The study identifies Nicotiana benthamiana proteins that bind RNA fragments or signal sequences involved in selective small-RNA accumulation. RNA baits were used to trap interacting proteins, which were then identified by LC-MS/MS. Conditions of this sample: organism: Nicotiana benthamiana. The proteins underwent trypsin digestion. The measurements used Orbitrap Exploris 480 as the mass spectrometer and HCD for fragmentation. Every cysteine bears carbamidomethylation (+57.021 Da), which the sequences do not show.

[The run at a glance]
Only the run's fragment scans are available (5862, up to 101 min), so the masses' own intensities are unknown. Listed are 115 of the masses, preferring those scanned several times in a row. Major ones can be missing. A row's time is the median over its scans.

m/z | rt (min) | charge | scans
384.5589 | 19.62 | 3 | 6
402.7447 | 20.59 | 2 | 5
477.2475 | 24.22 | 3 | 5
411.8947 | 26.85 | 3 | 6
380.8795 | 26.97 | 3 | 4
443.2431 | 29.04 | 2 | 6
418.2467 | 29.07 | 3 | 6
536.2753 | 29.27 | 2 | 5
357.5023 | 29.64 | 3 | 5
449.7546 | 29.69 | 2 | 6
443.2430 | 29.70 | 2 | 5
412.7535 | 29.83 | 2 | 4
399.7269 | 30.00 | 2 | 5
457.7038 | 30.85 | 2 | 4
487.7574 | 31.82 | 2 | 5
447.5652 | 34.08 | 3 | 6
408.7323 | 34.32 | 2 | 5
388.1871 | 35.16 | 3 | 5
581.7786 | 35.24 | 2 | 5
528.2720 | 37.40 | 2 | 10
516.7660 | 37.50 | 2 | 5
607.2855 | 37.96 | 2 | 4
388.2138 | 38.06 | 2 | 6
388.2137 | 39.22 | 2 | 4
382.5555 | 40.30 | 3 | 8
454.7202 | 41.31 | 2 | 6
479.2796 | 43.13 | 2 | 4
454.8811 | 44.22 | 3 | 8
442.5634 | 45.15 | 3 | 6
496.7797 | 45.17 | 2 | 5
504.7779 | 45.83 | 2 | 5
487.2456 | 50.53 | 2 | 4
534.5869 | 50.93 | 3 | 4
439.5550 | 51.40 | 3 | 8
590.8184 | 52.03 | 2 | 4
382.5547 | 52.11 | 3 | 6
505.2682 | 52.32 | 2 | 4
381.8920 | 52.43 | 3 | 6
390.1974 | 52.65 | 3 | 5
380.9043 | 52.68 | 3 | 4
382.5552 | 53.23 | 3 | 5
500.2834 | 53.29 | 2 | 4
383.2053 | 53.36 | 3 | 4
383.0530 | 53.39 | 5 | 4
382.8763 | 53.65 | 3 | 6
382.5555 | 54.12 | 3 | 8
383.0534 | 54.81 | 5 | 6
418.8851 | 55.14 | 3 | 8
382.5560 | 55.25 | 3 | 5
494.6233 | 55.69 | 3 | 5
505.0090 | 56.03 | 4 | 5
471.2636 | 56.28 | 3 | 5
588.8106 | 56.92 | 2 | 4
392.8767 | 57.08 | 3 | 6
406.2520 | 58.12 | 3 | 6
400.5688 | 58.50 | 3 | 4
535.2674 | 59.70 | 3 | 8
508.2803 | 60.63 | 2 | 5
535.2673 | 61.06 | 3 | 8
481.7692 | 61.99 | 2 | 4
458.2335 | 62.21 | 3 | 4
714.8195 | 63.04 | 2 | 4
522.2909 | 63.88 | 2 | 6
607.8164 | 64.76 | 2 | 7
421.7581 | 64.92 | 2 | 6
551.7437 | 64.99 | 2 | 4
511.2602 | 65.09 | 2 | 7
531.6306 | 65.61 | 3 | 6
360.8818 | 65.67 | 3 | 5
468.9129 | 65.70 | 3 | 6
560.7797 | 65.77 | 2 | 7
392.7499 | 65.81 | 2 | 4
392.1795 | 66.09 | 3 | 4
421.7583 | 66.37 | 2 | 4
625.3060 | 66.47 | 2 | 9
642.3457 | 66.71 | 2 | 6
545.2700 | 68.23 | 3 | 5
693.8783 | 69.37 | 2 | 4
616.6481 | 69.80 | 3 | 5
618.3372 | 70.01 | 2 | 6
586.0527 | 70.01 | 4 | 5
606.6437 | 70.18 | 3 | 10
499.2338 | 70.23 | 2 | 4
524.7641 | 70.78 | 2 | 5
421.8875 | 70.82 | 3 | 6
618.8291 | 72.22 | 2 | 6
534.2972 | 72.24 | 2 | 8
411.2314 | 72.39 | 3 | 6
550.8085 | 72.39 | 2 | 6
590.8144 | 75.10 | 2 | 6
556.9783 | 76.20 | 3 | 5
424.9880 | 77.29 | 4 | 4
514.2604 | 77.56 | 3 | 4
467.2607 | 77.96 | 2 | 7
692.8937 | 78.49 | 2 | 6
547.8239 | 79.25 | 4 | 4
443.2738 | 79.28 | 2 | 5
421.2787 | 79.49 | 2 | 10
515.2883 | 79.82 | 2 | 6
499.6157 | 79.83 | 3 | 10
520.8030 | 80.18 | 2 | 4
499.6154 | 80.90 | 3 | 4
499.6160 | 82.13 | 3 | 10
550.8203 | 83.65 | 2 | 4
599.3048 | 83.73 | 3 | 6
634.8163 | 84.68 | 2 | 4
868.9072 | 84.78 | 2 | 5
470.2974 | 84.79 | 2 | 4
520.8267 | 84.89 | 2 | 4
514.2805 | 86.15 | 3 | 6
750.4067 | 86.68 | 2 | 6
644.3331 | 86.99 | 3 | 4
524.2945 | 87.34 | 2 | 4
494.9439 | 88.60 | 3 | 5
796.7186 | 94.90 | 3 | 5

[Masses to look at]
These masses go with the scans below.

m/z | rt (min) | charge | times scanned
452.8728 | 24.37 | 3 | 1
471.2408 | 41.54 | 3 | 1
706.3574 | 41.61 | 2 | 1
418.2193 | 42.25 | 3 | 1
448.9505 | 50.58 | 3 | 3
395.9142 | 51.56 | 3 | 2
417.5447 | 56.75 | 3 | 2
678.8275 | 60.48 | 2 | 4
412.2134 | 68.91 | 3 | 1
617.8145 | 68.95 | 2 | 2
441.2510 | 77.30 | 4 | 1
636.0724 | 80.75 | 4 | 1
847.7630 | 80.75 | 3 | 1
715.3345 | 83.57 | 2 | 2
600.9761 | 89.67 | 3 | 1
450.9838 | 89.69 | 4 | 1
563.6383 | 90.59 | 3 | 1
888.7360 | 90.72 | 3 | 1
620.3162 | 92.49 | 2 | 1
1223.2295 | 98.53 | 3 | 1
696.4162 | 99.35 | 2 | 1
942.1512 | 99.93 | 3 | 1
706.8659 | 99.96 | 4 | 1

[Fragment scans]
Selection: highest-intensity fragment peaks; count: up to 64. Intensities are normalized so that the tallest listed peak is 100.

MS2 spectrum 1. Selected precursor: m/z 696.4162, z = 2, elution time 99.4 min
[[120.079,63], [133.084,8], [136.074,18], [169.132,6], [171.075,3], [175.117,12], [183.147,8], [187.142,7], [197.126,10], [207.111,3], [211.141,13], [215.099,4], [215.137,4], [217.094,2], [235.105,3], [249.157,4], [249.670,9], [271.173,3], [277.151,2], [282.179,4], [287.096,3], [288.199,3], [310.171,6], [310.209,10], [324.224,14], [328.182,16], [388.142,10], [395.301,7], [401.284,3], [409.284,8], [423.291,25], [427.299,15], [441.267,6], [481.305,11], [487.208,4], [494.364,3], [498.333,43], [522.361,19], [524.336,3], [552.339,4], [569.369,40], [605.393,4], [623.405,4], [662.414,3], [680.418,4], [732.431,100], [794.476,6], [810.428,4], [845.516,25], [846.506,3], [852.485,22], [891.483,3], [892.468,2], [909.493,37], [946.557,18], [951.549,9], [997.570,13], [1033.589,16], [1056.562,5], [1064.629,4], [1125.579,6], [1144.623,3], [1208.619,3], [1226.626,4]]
Fragment ions: y8 852.485, b3 328.182, y1 175.117, y9 951.549, b3-H2O 310.171, b4 441.267, b2 215.099, y10 1064.629
Candidate sequences:
#1 [Acetyl]-ATLIVPPVLSSPR, probability 90%
Looks chimeric with: VPIIVTGNDFSTLYAPLIR, 3+, precursor 697.06. Ions: b2 197.126, y2 288.199, b3 310.209, y3 401.284, b4 423.291, y4 498.333, b5 522.361, y5 569.369, b6 623.405, y6 732.431, y7 845.516, b9 909.493, y8 946.557, y9 1033.589, b10 1056.562

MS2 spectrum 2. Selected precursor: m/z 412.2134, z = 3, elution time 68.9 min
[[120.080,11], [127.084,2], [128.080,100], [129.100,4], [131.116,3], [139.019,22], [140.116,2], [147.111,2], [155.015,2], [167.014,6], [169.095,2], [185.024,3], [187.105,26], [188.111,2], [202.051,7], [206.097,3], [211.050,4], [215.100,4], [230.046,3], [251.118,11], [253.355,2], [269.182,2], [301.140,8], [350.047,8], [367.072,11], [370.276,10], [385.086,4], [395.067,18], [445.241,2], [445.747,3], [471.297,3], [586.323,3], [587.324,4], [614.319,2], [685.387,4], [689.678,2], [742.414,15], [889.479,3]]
Fragment ions: a2 187.105, y7 742.414, imm(F) 120.080, b2 215.100, y6 685.387, y1-H2O 129.100, y8 889.479, y5 586.323, y4 471.297, y1 147.111, y8++ 445.241
Candidate sequences:
#1 DVMFGVDRPAK, probability 99%

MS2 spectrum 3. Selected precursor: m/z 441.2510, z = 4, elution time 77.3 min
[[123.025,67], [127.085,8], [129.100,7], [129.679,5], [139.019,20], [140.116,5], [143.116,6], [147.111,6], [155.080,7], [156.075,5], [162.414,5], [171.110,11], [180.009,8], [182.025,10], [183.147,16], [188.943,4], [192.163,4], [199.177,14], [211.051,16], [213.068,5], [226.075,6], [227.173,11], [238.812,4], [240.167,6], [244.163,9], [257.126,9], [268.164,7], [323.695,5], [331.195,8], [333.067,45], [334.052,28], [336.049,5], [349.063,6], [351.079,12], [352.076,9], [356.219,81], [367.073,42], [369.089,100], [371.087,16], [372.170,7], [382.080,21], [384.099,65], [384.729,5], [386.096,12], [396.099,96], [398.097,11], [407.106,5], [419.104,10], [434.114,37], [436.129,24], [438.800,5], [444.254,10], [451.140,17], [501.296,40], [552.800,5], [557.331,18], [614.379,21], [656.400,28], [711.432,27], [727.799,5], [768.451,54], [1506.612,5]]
Fragment ions: none
Candidate sequences: no reliable match

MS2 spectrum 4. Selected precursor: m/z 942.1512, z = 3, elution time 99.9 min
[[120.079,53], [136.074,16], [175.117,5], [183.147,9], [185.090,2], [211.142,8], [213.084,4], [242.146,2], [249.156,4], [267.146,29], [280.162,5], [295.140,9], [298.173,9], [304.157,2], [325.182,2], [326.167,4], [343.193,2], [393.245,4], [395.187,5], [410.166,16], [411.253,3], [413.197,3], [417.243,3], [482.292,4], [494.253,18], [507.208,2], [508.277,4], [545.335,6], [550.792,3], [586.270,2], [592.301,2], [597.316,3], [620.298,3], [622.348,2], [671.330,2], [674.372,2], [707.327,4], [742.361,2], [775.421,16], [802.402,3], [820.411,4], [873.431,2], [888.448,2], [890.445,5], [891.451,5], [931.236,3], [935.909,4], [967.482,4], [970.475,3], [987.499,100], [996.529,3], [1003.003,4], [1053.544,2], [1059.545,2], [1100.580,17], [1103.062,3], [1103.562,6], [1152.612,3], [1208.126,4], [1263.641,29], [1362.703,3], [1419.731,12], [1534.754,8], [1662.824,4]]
Fragment ions: y8 987.499, imm(F) 120.079, y10 1263.641, a2 267.146, y8++ 494.253, y9 1100.580, b3 410.166, imm(Y) 136.074, y6 775.421, y12 1419.731, internal PL-CO 183.147, b2 295.140, internal PLS 298.173, y13 1534.754, internal PL 211.142, y4 545.335, y20++ M+1 1103.562, internal PLS-H2O 280.162, y1 175.117, b8 891.451, y7 890.445, b7 820.411, y18++ 1003.003, y22++ 1208.126, b6 707.327, internal DP 213.084, y17++ 967.482, internal DPL 326.167, y14 1662.824, internal PLSLA 482.292, y20++ 1103.062, internal DPLS 413.197, internal PLSL 411.253, y11 1362.703, y8-NH3 970.475, y3 417.243, b7-H2O 802.402, b5 620.298, y9++ 550.792, y19++ 1059.545, internal TLQ 343.193, y5 674.372, internal LQ 242.146, a5 592.301, y2 304.157, b8-H2O 873.431, internal DP-CO 185.090, internal TLQ-H2O 325.182, y15++ 888.448
Candidate sequences:
#1 FFDPLSLAGTLQDGVYIPDTEKLER, probability 99%

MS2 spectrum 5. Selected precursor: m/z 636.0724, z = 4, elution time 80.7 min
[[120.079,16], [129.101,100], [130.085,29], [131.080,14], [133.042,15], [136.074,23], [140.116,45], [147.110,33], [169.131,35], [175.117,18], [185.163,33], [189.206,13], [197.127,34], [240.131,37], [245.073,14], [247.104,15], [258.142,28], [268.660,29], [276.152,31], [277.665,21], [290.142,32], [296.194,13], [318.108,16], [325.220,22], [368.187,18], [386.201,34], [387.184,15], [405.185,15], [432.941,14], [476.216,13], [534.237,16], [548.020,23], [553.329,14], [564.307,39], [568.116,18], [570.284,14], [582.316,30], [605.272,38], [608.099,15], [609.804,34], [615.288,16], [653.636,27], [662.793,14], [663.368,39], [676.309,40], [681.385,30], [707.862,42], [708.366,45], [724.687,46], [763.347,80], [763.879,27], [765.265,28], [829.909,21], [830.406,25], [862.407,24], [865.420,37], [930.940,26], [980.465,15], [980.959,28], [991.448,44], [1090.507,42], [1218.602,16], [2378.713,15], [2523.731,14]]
Fragment ions: y1-H2O 129.101, y7 763.347, y13++ M+1 708.366, y9 991.448, y10 1090.507, y13++ 707.862, y6 676.309, b6-H2O 663.368, b5-H2O 564.307, y5 605.272, b2-H2O 240.131, y16++ 865.420, internal PV-CO 169.131, b3 386.201, internal PV 197.127, y11++ 609.804, y1 147.110, y2 276.152, b5 582.316, b6 681.385, y1-NH3 130.085, b2 258.142, y18++ M+1 980.959, y14-NH3++ 763.879, y17++ 930.940, y15++ M+1 830.406, y8 862.407, internal PVK 325.220, y15++ 829.909, b3-H2O 368.187, y4 534.237, y11 1218.602, internal MAD 318.108, y3-H2O 387.184, y18++ 980.465, internal DE 245.073, internal PVKVE 553.329, internal PVV 296.194
Candidate sequences:
#1 EKQPVVMADEPVKVEVSAAEEEK, probability 99%

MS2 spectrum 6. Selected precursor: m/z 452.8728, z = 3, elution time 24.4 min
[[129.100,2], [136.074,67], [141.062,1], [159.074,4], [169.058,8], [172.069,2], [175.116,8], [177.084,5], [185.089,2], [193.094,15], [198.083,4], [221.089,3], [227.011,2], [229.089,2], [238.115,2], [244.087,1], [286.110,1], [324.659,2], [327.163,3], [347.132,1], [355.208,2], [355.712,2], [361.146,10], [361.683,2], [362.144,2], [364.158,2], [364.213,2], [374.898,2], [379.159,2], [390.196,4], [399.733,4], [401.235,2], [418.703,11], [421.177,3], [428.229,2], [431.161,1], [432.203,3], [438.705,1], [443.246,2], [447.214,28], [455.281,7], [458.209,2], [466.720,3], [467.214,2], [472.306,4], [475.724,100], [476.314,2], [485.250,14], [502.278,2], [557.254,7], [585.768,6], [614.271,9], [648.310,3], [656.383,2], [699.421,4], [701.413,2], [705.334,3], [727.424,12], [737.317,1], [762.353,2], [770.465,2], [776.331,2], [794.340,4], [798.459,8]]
Fragment ions: y11++ 475.724, imm(Y) 136.074, y10++ 447.214, internal GY-CO 193.094, y5-NH3 485.250, y9++ 418.703, y14++ 614.271, y1 175.116, b2-H2O 169.058, y12++ 557.254, y13++ 585.768, y8++ 390.196, a2 159.074, internal GY 221.089, y7-NH3 705.334, y6-NH3 648.310, y5 502.278, y11-NH3++ 467.214, y6-NH3++ 324.659, internal GGG 172.069, internal GGGG 229.089, y7++ 361.683, y4-NH3 428.229, y8-NH3 762.353, b3 244.087, y10-NH3++ 438.705
Candidate sequences:
#1 EGGYGGGGGYGGGRR, probability 99%

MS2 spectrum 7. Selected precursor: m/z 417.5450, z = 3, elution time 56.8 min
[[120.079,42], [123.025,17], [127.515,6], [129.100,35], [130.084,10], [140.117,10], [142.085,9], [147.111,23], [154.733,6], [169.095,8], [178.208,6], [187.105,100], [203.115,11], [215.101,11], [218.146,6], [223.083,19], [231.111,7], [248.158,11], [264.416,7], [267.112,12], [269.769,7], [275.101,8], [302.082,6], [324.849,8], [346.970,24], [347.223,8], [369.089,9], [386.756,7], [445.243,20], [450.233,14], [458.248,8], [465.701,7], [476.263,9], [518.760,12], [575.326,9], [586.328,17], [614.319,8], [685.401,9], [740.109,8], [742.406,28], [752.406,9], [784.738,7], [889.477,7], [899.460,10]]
Compared with scan 2, the neutral mass is about 15.99 Da heavier. The peaks in common include that scan's b2, y1, y5, y7, y8 and y8++.
Fragment ions: a2 187.105, imm(F) 120.079, y1-H2O 129.100, y7 742.406, y1 147.111, y8++ 445.243, y5 586.328, y9++ 518.760, b2 215.101, y1-NH3 130.084, internal PA 169.095, y8 889.477, y2 218.146
Candidate sequences:
#1 DVM[Oxidation]FGVDRPAK, probability 99%

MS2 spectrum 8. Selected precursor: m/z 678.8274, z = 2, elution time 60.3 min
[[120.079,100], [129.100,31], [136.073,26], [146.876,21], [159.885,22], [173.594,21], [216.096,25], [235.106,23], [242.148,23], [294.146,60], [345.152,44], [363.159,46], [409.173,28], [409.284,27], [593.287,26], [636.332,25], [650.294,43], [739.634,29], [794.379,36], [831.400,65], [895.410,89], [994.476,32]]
Fragment ions: imm(F) 120.079, y8 895.410, y2 294.146, b3 363.159, b3-H2O 345.152, y7 794.379, y9 994.476, y1-H2O 129.100, y3 409.173, y5 593.287, internal SQ 216.096, b2 235.106
Candidate sequences:
#1 FSQVTSNALDM[Oxidation]K, probability 99%

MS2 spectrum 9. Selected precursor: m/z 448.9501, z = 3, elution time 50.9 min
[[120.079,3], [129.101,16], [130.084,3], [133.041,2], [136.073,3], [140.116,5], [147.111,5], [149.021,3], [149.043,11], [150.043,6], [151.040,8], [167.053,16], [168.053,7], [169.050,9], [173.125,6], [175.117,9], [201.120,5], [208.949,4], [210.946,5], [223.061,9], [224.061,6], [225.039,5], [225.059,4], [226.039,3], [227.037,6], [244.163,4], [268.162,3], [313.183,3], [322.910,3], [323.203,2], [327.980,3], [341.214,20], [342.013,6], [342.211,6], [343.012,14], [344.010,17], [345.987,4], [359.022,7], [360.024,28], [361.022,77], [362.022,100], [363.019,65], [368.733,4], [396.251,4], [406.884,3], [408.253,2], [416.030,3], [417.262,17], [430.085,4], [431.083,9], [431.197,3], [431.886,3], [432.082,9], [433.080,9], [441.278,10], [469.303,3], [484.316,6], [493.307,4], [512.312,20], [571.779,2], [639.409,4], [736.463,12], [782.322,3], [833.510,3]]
Fragment ions: y3 341.214, b6 512.312, y8++ 417.262, y1-H2O 129.101, y7 736.463, b5 441.278, b4 342.211, a6 484.316, y1 147.111, y7++ 368.733, y6 639.409, y2 244.163, y4 469.303, y1-NH3 130.084, y8 833.510, y3-H2O 323.203
Candidate sequences:
#1 KAAAVAPPAVKPPK, probability 99%

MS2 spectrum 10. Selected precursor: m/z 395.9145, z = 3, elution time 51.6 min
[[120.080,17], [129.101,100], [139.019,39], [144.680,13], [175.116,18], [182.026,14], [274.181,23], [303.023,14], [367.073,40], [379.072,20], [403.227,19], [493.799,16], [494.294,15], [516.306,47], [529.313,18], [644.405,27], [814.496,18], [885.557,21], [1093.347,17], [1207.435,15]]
Fragment ions: y4 516.306, y5 644.405, y2 274.181, y8 885.557, y3 403.227, y7 814.496, y1 175.116, y10++ 529.313, y9++ 493.799
Candidate sequences:
#1 KATAGLKLEVR, probability 99%

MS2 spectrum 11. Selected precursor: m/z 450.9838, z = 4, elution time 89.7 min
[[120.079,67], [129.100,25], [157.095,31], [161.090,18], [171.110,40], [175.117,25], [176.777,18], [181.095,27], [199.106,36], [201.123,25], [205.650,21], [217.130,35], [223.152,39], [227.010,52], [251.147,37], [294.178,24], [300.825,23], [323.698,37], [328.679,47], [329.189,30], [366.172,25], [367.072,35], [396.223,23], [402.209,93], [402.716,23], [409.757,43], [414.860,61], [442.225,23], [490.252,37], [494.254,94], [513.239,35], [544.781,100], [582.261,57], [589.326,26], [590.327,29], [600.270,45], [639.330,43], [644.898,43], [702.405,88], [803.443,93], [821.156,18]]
Fragment ions: y11++ 544.781, y10++ 494.254, y8++ 402.209, imm(F) 120.079, b5-H2O 582.261, y7++ 328.679, b5 600.270, y7-NH3 639.330, a2 223.152, b2 251.147, b4 513.239, y3 329.189, y1 175.117, internal SL 201.123, b3 366.172, y9-NH3++ 442.225, y9+++ 300.825
Candidate sequences:
#1 HIDFSLTSPFGGGRPGR, probability 99%

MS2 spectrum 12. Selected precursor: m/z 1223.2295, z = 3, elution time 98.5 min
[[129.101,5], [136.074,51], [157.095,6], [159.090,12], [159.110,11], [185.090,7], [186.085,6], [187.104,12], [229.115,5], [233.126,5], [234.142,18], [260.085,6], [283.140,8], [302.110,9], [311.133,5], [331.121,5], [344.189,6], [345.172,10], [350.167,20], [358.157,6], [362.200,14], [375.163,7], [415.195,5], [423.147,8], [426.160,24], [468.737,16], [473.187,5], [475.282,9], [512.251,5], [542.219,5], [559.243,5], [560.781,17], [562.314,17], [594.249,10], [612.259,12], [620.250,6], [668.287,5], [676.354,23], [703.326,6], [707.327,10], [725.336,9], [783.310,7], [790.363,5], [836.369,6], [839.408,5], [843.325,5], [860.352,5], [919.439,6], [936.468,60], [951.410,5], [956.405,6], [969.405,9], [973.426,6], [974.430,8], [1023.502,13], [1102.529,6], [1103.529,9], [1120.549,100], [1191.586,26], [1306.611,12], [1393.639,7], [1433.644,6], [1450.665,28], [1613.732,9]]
Fragment ions: y10 1120.549, y8 936.468, imm(Y) 136.074, y14 1450.665, y11 1191.586, internal YFD 426.160, y6 676.354, b3 350.167, y2 234.142, y5 562.314, y10++ 560.781, y8++ 468.737, y3 362.200, y9 1023.502, y12 1306.611, imm(W) 159.090, b5 612.259, b2 187.104, a2 159.110, b5-H2O 594.249, y3-NH3 345.172, b6-H2O 707.327, b8 969.405, y4 475.282, y15 1613.732, b6 725.336, internal WD 302.110, y10-NH3 1103.529, internal YF-CO 283.140, internal YGSD 423.147, internal PYN 375.163, y13 1393.639, internal PS 185.090, internal DLE 358.157, y8-NH3 919.439, internal PS-CO 157.095, y10-H2O 1102.529, internal GSD 260.085, y3-H2O 344.189, b7-H2O 836.369, internal GQ 186.085, y14-NH3 1433.644, y1-H2O 129.101, internal GSDA 331.121, internal DL 229.115, internal PSPYN 559.243, y7 839.408, internal YF 311.133, internal WDL 415.195, y9++ 512.251
Candidate sequences:
#1 SVYFDLEDLGNTTGQWDLYGSDAPSPYNSLQSK, probability 99%

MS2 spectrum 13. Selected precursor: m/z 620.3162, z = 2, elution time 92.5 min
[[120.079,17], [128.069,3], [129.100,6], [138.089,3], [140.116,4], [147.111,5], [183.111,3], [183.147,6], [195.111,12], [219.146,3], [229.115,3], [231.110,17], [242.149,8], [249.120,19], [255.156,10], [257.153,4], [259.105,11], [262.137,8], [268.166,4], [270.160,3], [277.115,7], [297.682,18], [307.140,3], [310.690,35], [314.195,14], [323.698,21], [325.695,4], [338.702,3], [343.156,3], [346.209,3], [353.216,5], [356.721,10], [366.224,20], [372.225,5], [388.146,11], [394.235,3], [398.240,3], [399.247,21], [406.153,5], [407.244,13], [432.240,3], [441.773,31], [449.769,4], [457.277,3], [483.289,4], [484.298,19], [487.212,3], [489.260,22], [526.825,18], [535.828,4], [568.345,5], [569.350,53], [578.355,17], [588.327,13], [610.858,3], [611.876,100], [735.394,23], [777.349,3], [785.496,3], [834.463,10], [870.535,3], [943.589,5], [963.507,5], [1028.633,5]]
Fragment ions: y7 735.394, y5 489.260, a2 249.120, imm(F) 120.079, y6 588.327, b3-H2O 388.146, b2-H2O 259.105, y8 834.463, y2 262.137, b2 277.115, y1-H2O 129.100, y9 963.507, y1 147.111, b3 406.153, b4-H2O 487.212, y4 432.240, internal VFV 346.209, internal GGLD 343.156
Candidate sequences:
#1 EFEVFVGGLDK, probability 99%

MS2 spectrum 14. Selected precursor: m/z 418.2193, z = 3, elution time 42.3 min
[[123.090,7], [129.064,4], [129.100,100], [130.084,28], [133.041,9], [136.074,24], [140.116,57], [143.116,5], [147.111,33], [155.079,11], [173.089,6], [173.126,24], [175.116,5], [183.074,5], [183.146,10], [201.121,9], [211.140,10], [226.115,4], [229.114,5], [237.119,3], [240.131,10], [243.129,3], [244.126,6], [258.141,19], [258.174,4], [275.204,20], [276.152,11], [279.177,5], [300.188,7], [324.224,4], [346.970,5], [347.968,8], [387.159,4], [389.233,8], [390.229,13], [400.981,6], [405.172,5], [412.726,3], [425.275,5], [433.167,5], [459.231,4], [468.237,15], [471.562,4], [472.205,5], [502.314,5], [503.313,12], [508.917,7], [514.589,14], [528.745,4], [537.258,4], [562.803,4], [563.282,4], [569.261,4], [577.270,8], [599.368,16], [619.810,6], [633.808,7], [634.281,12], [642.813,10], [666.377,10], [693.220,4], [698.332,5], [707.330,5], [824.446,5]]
Fragment ions: y1-H2O 129.100, y1 147.111, y1-NH3 130.084, imm(Y) 136.074, y2 275.204, y8-H2O++ 468.237, y3 390.229, y4 503.313, y5 666.377, a2 173.089, b2-H2O 183.074, y7 824.446, y2-NH3 258.174, b6-H2O 569.261, y7++ 412.726
Candidate sequences:
#1 EAVEGTYIDKK, probability 99%

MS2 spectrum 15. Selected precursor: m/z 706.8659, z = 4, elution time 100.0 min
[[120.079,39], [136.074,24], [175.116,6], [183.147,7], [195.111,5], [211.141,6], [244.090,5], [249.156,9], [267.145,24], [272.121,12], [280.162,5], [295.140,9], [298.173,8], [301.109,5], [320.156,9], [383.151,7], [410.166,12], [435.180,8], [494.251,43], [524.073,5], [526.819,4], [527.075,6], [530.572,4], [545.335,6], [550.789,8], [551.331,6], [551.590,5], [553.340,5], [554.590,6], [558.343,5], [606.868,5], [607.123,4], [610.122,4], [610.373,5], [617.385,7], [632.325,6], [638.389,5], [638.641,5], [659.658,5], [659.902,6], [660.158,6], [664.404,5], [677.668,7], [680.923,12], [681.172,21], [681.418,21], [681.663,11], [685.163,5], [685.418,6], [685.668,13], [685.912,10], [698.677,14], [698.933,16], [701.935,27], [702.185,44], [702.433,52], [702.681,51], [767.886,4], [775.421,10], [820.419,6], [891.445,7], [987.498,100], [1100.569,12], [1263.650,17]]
The same neutral mass as scan 4, at another charge and at about the same time. Recurring here: that scan's y1, y4, y6, y8, y8++, y9, y9++ and y10.
Fragment ions: y8 987.498, y8++ 494.251, imm(F) 120.079, imm(Y) 136.074, a2 267.145, y10 1263.650, internal DGV 272.121, b3 410.166, y9 1100.569, y6 775.421, internal GVY 320.156, b2 295.140, y9++ 550.789, internal PLS 298.173, internal DGVY 435.180, b8 891.445, b7 820.419, y4 545.335, y1 175.116, y10++ 632.325, internal QDG 301.109, internal PLS-H2O 280.162, y13++ 767.886
Candidate sequences:
#1 FFDPLSLAGTLQDGVYIPDTEKLER, probability 90%

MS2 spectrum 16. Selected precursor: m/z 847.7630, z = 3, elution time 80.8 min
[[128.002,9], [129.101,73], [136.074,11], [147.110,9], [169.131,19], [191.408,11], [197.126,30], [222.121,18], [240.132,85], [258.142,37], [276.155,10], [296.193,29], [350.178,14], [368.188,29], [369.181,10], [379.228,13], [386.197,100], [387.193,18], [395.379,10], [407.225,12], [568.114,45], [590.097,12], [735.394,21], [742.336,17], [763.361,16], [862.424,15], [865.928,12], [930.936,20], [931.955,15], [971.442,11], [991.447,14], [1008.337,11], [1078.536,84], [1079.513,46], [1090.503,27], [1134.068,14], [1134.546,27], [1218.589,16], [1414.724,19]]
Same neutral mass as scan 5, at another charge and at about the same time. Shared peaks include that scan's b3, y1, y2, y8, y9, y10, y11 and y17++.
Fragment ions: b3 386.197, b2-H2O 240.132, y20++ 1078.536, y1-H2O 129.101, b2 258.142, internal PV 197.126, internal PVV 296.193, b3-H2O 368.188, y10 1090.503, y17++ 930.936, y13 1414.724, internal PV-CO 169.131, y3-H2O 387.193, y11 1218.589, y8 862.424, y9 991.447, y21-NH3++ 1134.068, b3-NH3 369.181, y2 276.155, y1 147.110
Candidate sequences:
#1 EKQPVVMADEPVKVEVSAAEEEK, probability 90%

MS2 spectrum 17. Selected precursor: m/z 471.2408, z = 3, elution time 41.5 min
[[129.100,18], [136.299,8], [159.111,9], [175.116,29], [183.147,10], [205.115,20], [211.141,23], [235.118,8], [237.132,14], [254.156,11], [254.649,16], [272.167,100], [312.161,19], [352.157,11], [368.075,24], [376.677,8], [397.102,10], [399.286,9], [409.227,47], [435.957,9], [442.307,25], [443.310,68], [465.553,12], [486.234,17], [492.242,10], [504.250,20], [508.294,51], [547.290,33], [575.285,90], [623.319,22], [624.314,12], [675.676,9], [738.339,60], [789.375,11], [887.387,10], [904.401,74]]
Fragment ions: y2 272.167, b5 575.285, b8 904.401, y6 738.339, y4 508.294, y3 409.227, a5 547.290, y1 175.116, y5 623.319, b4 504.250, y3++ 205.115, y5++ 312.161, b4-H2O 486.234, y4++ 254.649, b2-NH3 237.132, precursor-NH3+++ 465.553, internal DVH 352.157, b7 789.375, b2 254.156
Candidate sequences:
#1 RPYSAVDDVHPR, probability 99%

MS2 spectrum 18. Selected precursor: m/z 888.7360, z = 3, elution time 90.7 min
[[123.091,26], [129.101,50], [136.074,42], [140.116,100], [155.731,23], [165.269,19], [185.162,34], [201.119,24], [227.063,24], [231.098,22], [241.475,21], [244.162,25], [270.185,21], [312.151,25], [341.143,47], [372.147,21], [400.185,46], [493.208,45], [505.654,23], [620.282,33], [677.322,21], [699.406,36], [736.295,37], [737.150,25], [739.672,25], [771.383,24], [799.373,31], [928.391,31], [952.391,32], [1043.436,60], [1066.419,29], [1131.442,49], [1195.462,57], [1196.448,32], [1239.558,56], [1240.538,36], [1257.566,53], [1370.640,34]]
Fragment ions: b9 1043.436, y10 1195.462, b11-H2O 1239.558, b11 1257.566, b7++ 400.185, y4 493.208, imm(Y) 136.074, y6 736.295, b11-NH3 1240.538, b12 1370.640, b11-H2O++ 620.282, b7 799.373, y9 1066.419, b12-NH3++ 677.322
Candidate sequences:
#1 HYGVDNIEDLTLVEDTNNEGM[Oxidation]NR, probability 90%

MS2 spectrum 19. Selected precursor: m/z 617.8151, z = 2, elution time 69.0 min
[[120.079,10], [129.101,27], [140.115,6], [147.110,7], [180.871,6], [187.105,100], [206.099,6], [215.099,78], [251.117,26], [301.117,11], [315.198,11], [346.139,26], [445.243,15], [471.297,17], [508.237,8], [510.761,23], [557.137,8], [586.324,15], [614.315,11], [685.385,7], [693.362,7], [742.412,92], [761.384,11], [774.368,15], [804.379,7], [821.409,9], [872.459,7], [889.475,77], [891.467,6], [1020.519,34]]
The same neutral mass as scan 2, in a different charge state and at about the same time. Shared peaks include scan 2's b2, y1, y4, y5, y6, y7, y8 and y8++.
Fragment ions: a2 187.105, y7 742.412, b2 215.099, y8 889.475, y9 1020.519, y1-H2O 129.101, b3 346.139, y9++ 510.761, y4 471.297, y5 586.324, y8++ 445.243, y3 315.198, imm(F) 120.079, y1 147.110, y6 685.385
Candidate sequences:
#1 DVMFGVDRPAK, probability 99%

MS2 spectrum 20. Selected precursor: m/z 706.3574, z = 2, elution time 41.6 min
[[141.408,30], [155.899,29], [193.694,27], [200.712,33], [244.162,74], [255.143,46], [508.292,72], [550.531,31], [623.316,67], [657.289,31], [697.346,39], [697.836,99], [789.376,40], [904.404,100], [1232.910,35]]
The same neutral mass as scan 17, in a different charge state and at about the same time. The peaks in common include scan 17's b7, b8, y4 and y5.
Fragment ions: b8 904.404, precursor-NH3++ 697.836, y4 508.292, y5 623.316, y2-NH3 255.143, b7 789.376, precursor-H2O++ 697.346
Candidate sequences:
#1 RPYSAVDDVHPR, probability 60%

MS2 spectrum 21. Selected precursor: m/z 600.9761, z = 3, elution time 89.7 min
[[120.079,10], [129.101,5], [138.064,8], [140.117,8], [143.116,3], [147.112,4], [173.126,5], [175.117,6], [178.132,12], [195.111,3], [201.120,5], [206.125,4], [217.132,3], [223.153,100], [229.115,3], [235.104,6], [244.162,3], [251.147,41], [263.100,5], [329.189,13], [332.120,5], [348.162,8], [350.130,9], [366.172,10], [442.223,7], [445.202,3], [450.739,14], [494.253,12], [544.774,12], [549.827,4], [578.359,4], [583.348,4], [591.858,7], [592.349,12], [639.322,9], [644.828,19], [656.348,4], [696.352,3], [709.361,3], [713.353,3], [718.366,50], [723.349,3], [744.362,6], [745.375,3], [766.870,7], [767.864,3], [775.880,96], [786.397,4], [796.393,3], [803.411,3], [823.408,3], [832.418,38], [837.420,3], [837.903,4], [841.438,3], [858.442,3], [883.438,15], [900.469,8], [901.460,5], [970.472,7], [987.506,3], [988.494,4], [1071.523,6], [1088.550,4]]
Same neutral mass as scan 11, at another charge and at about the same time. Shared peaks include scan 11's b2, b3, y1, y3, y10++ and y11++.
Fragment ions: a2 223.153, y15++ 775.880, y14++ 718.366, b2 251.147, y16++ 832.418, y13++ 644.828, y9-NH3 883.438, y9++ 450.739, y3 329.189, y10++ 494.253, y11++ 544.774, b3 366.172, imm(F) 120.079, y7-NH3 639.322, internal DFS 350.130, y9 900.469, b3-H2O 348.162, y10-NH3 970.472, y9-NH3++ 442.223, y15-H2O++ 766.870, y1 175.117, y11-NH3 1071.523, internal FS 235.104, internal SL-CO 173.126, internal DFS-H2O 332.120, internal SL 201.120, internal DF 263.100, y7 656.348, y8-NH3 786.397, y11 1088.550, y8 803.411, y14-H2O++ 709.361, b6 713.353, y10 987.506, b7-H2O 796.393, y16-H2O++ 823.408, internal ID 229.115
Candidate sequences:
#1 HIDFSLTSPFGGGRPGR, probability 99%

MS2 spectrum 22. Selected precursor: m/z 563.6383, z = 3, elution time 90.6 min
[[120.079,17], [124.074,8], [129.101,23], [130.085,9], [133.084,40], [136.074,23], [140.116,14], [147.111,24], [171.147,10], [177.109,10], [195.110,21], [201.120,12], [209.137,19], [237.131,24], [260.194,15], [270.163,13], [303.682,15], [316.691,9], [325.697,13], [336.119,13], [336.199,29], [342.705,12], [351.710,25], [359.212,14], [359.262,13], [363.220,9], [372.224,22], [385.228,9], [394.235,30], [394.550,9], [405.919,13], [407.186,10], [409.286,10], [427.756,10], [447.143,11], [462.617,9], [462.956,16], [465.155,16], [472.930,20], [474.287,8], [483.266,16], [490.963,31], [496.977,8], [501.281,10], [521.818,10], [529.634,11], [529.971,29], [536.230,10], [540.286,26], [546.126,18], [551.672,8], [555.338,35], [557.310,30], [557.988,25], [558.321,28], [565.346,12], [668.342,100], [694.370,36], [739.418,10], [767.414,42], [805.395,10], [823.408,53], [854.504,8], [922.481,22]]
Fragment ions: b6 668.342, y7 823.408, b7 767.414, y6 694.370, b3 336.199, b5 540.286, b2 237.131, y1 147.111, imm(Y) 136.074, y1-H2O 129.101, y8 922.481, a2 209.137, imm(F) 120.079, internal EGYD 465.155, b4 483.266, y2 260.194, y3 359.262, y7-H2O 805.395, a7 739.418, y1-NH3 130.085, y4 474.287
Candidate sequences:
#1 HVVFGQVVEGYDVIK, probability 99%

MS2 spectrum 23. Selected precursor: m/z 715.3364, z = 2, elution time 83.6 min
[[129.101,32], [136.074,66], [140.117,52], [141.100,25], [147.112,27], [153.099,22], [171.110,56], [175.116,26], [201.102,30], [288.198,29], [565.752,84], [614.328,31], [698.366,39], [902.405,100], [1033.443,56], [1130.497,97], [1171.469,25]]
Fragment ions: y6 902.405, y8 1130.497, y8++ 565.752, imm(Y) 136.074, y7 1033.443, b2 171.110, y2 288.198, y1 175.116, b2-H2O 153.099
Candidate sequences:
#1 LGEPMCQYYLR, probability 99%

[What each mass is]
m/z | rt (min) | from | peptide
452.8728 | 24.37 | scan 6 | EGGYGGGGGYGGGRR
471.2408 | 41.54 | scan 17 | RPYSAVDDVHPR
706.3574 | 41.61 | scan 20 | RPYSAVDDVHPR (uncertain)
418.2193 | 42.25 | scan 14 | EAVEGTYIDKK
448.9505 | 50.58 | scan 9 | KAAAVAPPAVKPPK
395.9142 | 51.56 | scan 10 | KATAGLKLEVR
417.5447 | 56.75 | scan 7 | DVM[Oxidation]FGVDRPAK
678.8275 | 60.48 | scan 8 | FSQVTSNALDM[Oxidation]K
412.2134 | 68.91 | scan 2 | DVMFGVDRPAK
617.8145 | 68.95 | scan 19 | DVMFGVDRPAK
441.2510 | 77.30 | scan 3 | unknown
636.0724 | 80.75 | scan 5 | EKQPVVMADEPVKVEVSAAEEEK
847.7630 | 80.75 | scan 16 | EKQPVVMADEPVKVEVSAAEEEK
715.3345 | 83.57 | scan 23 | LGEPMCQYYLR
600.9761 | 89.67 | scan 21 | HIDFSLTSPFGGGRPGR
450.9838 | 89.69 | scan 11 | HIDFSLTSPFGGGRPGR
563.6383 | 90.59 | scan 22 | HVVFGQVVEGYDVIK
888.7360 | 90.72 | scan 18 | HYGVDNIEDLTLVEDTNNEGM[Oxidation]NR
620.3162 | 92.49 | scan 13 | EFEVFVGGLDK
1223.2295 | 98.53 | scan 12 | SVYFDLEDLGNTTGQWDLYGSDAPSPYNSLQSK
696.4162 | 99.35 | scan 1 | [Acetyl]-ATLIVPPVLSSPR
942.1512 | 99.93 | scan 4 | FFDPLSLAGTLQDGVYIPDTEKLER
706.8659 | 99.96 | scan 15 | FFDPLSLAGTLQDGVYIPDTEKLER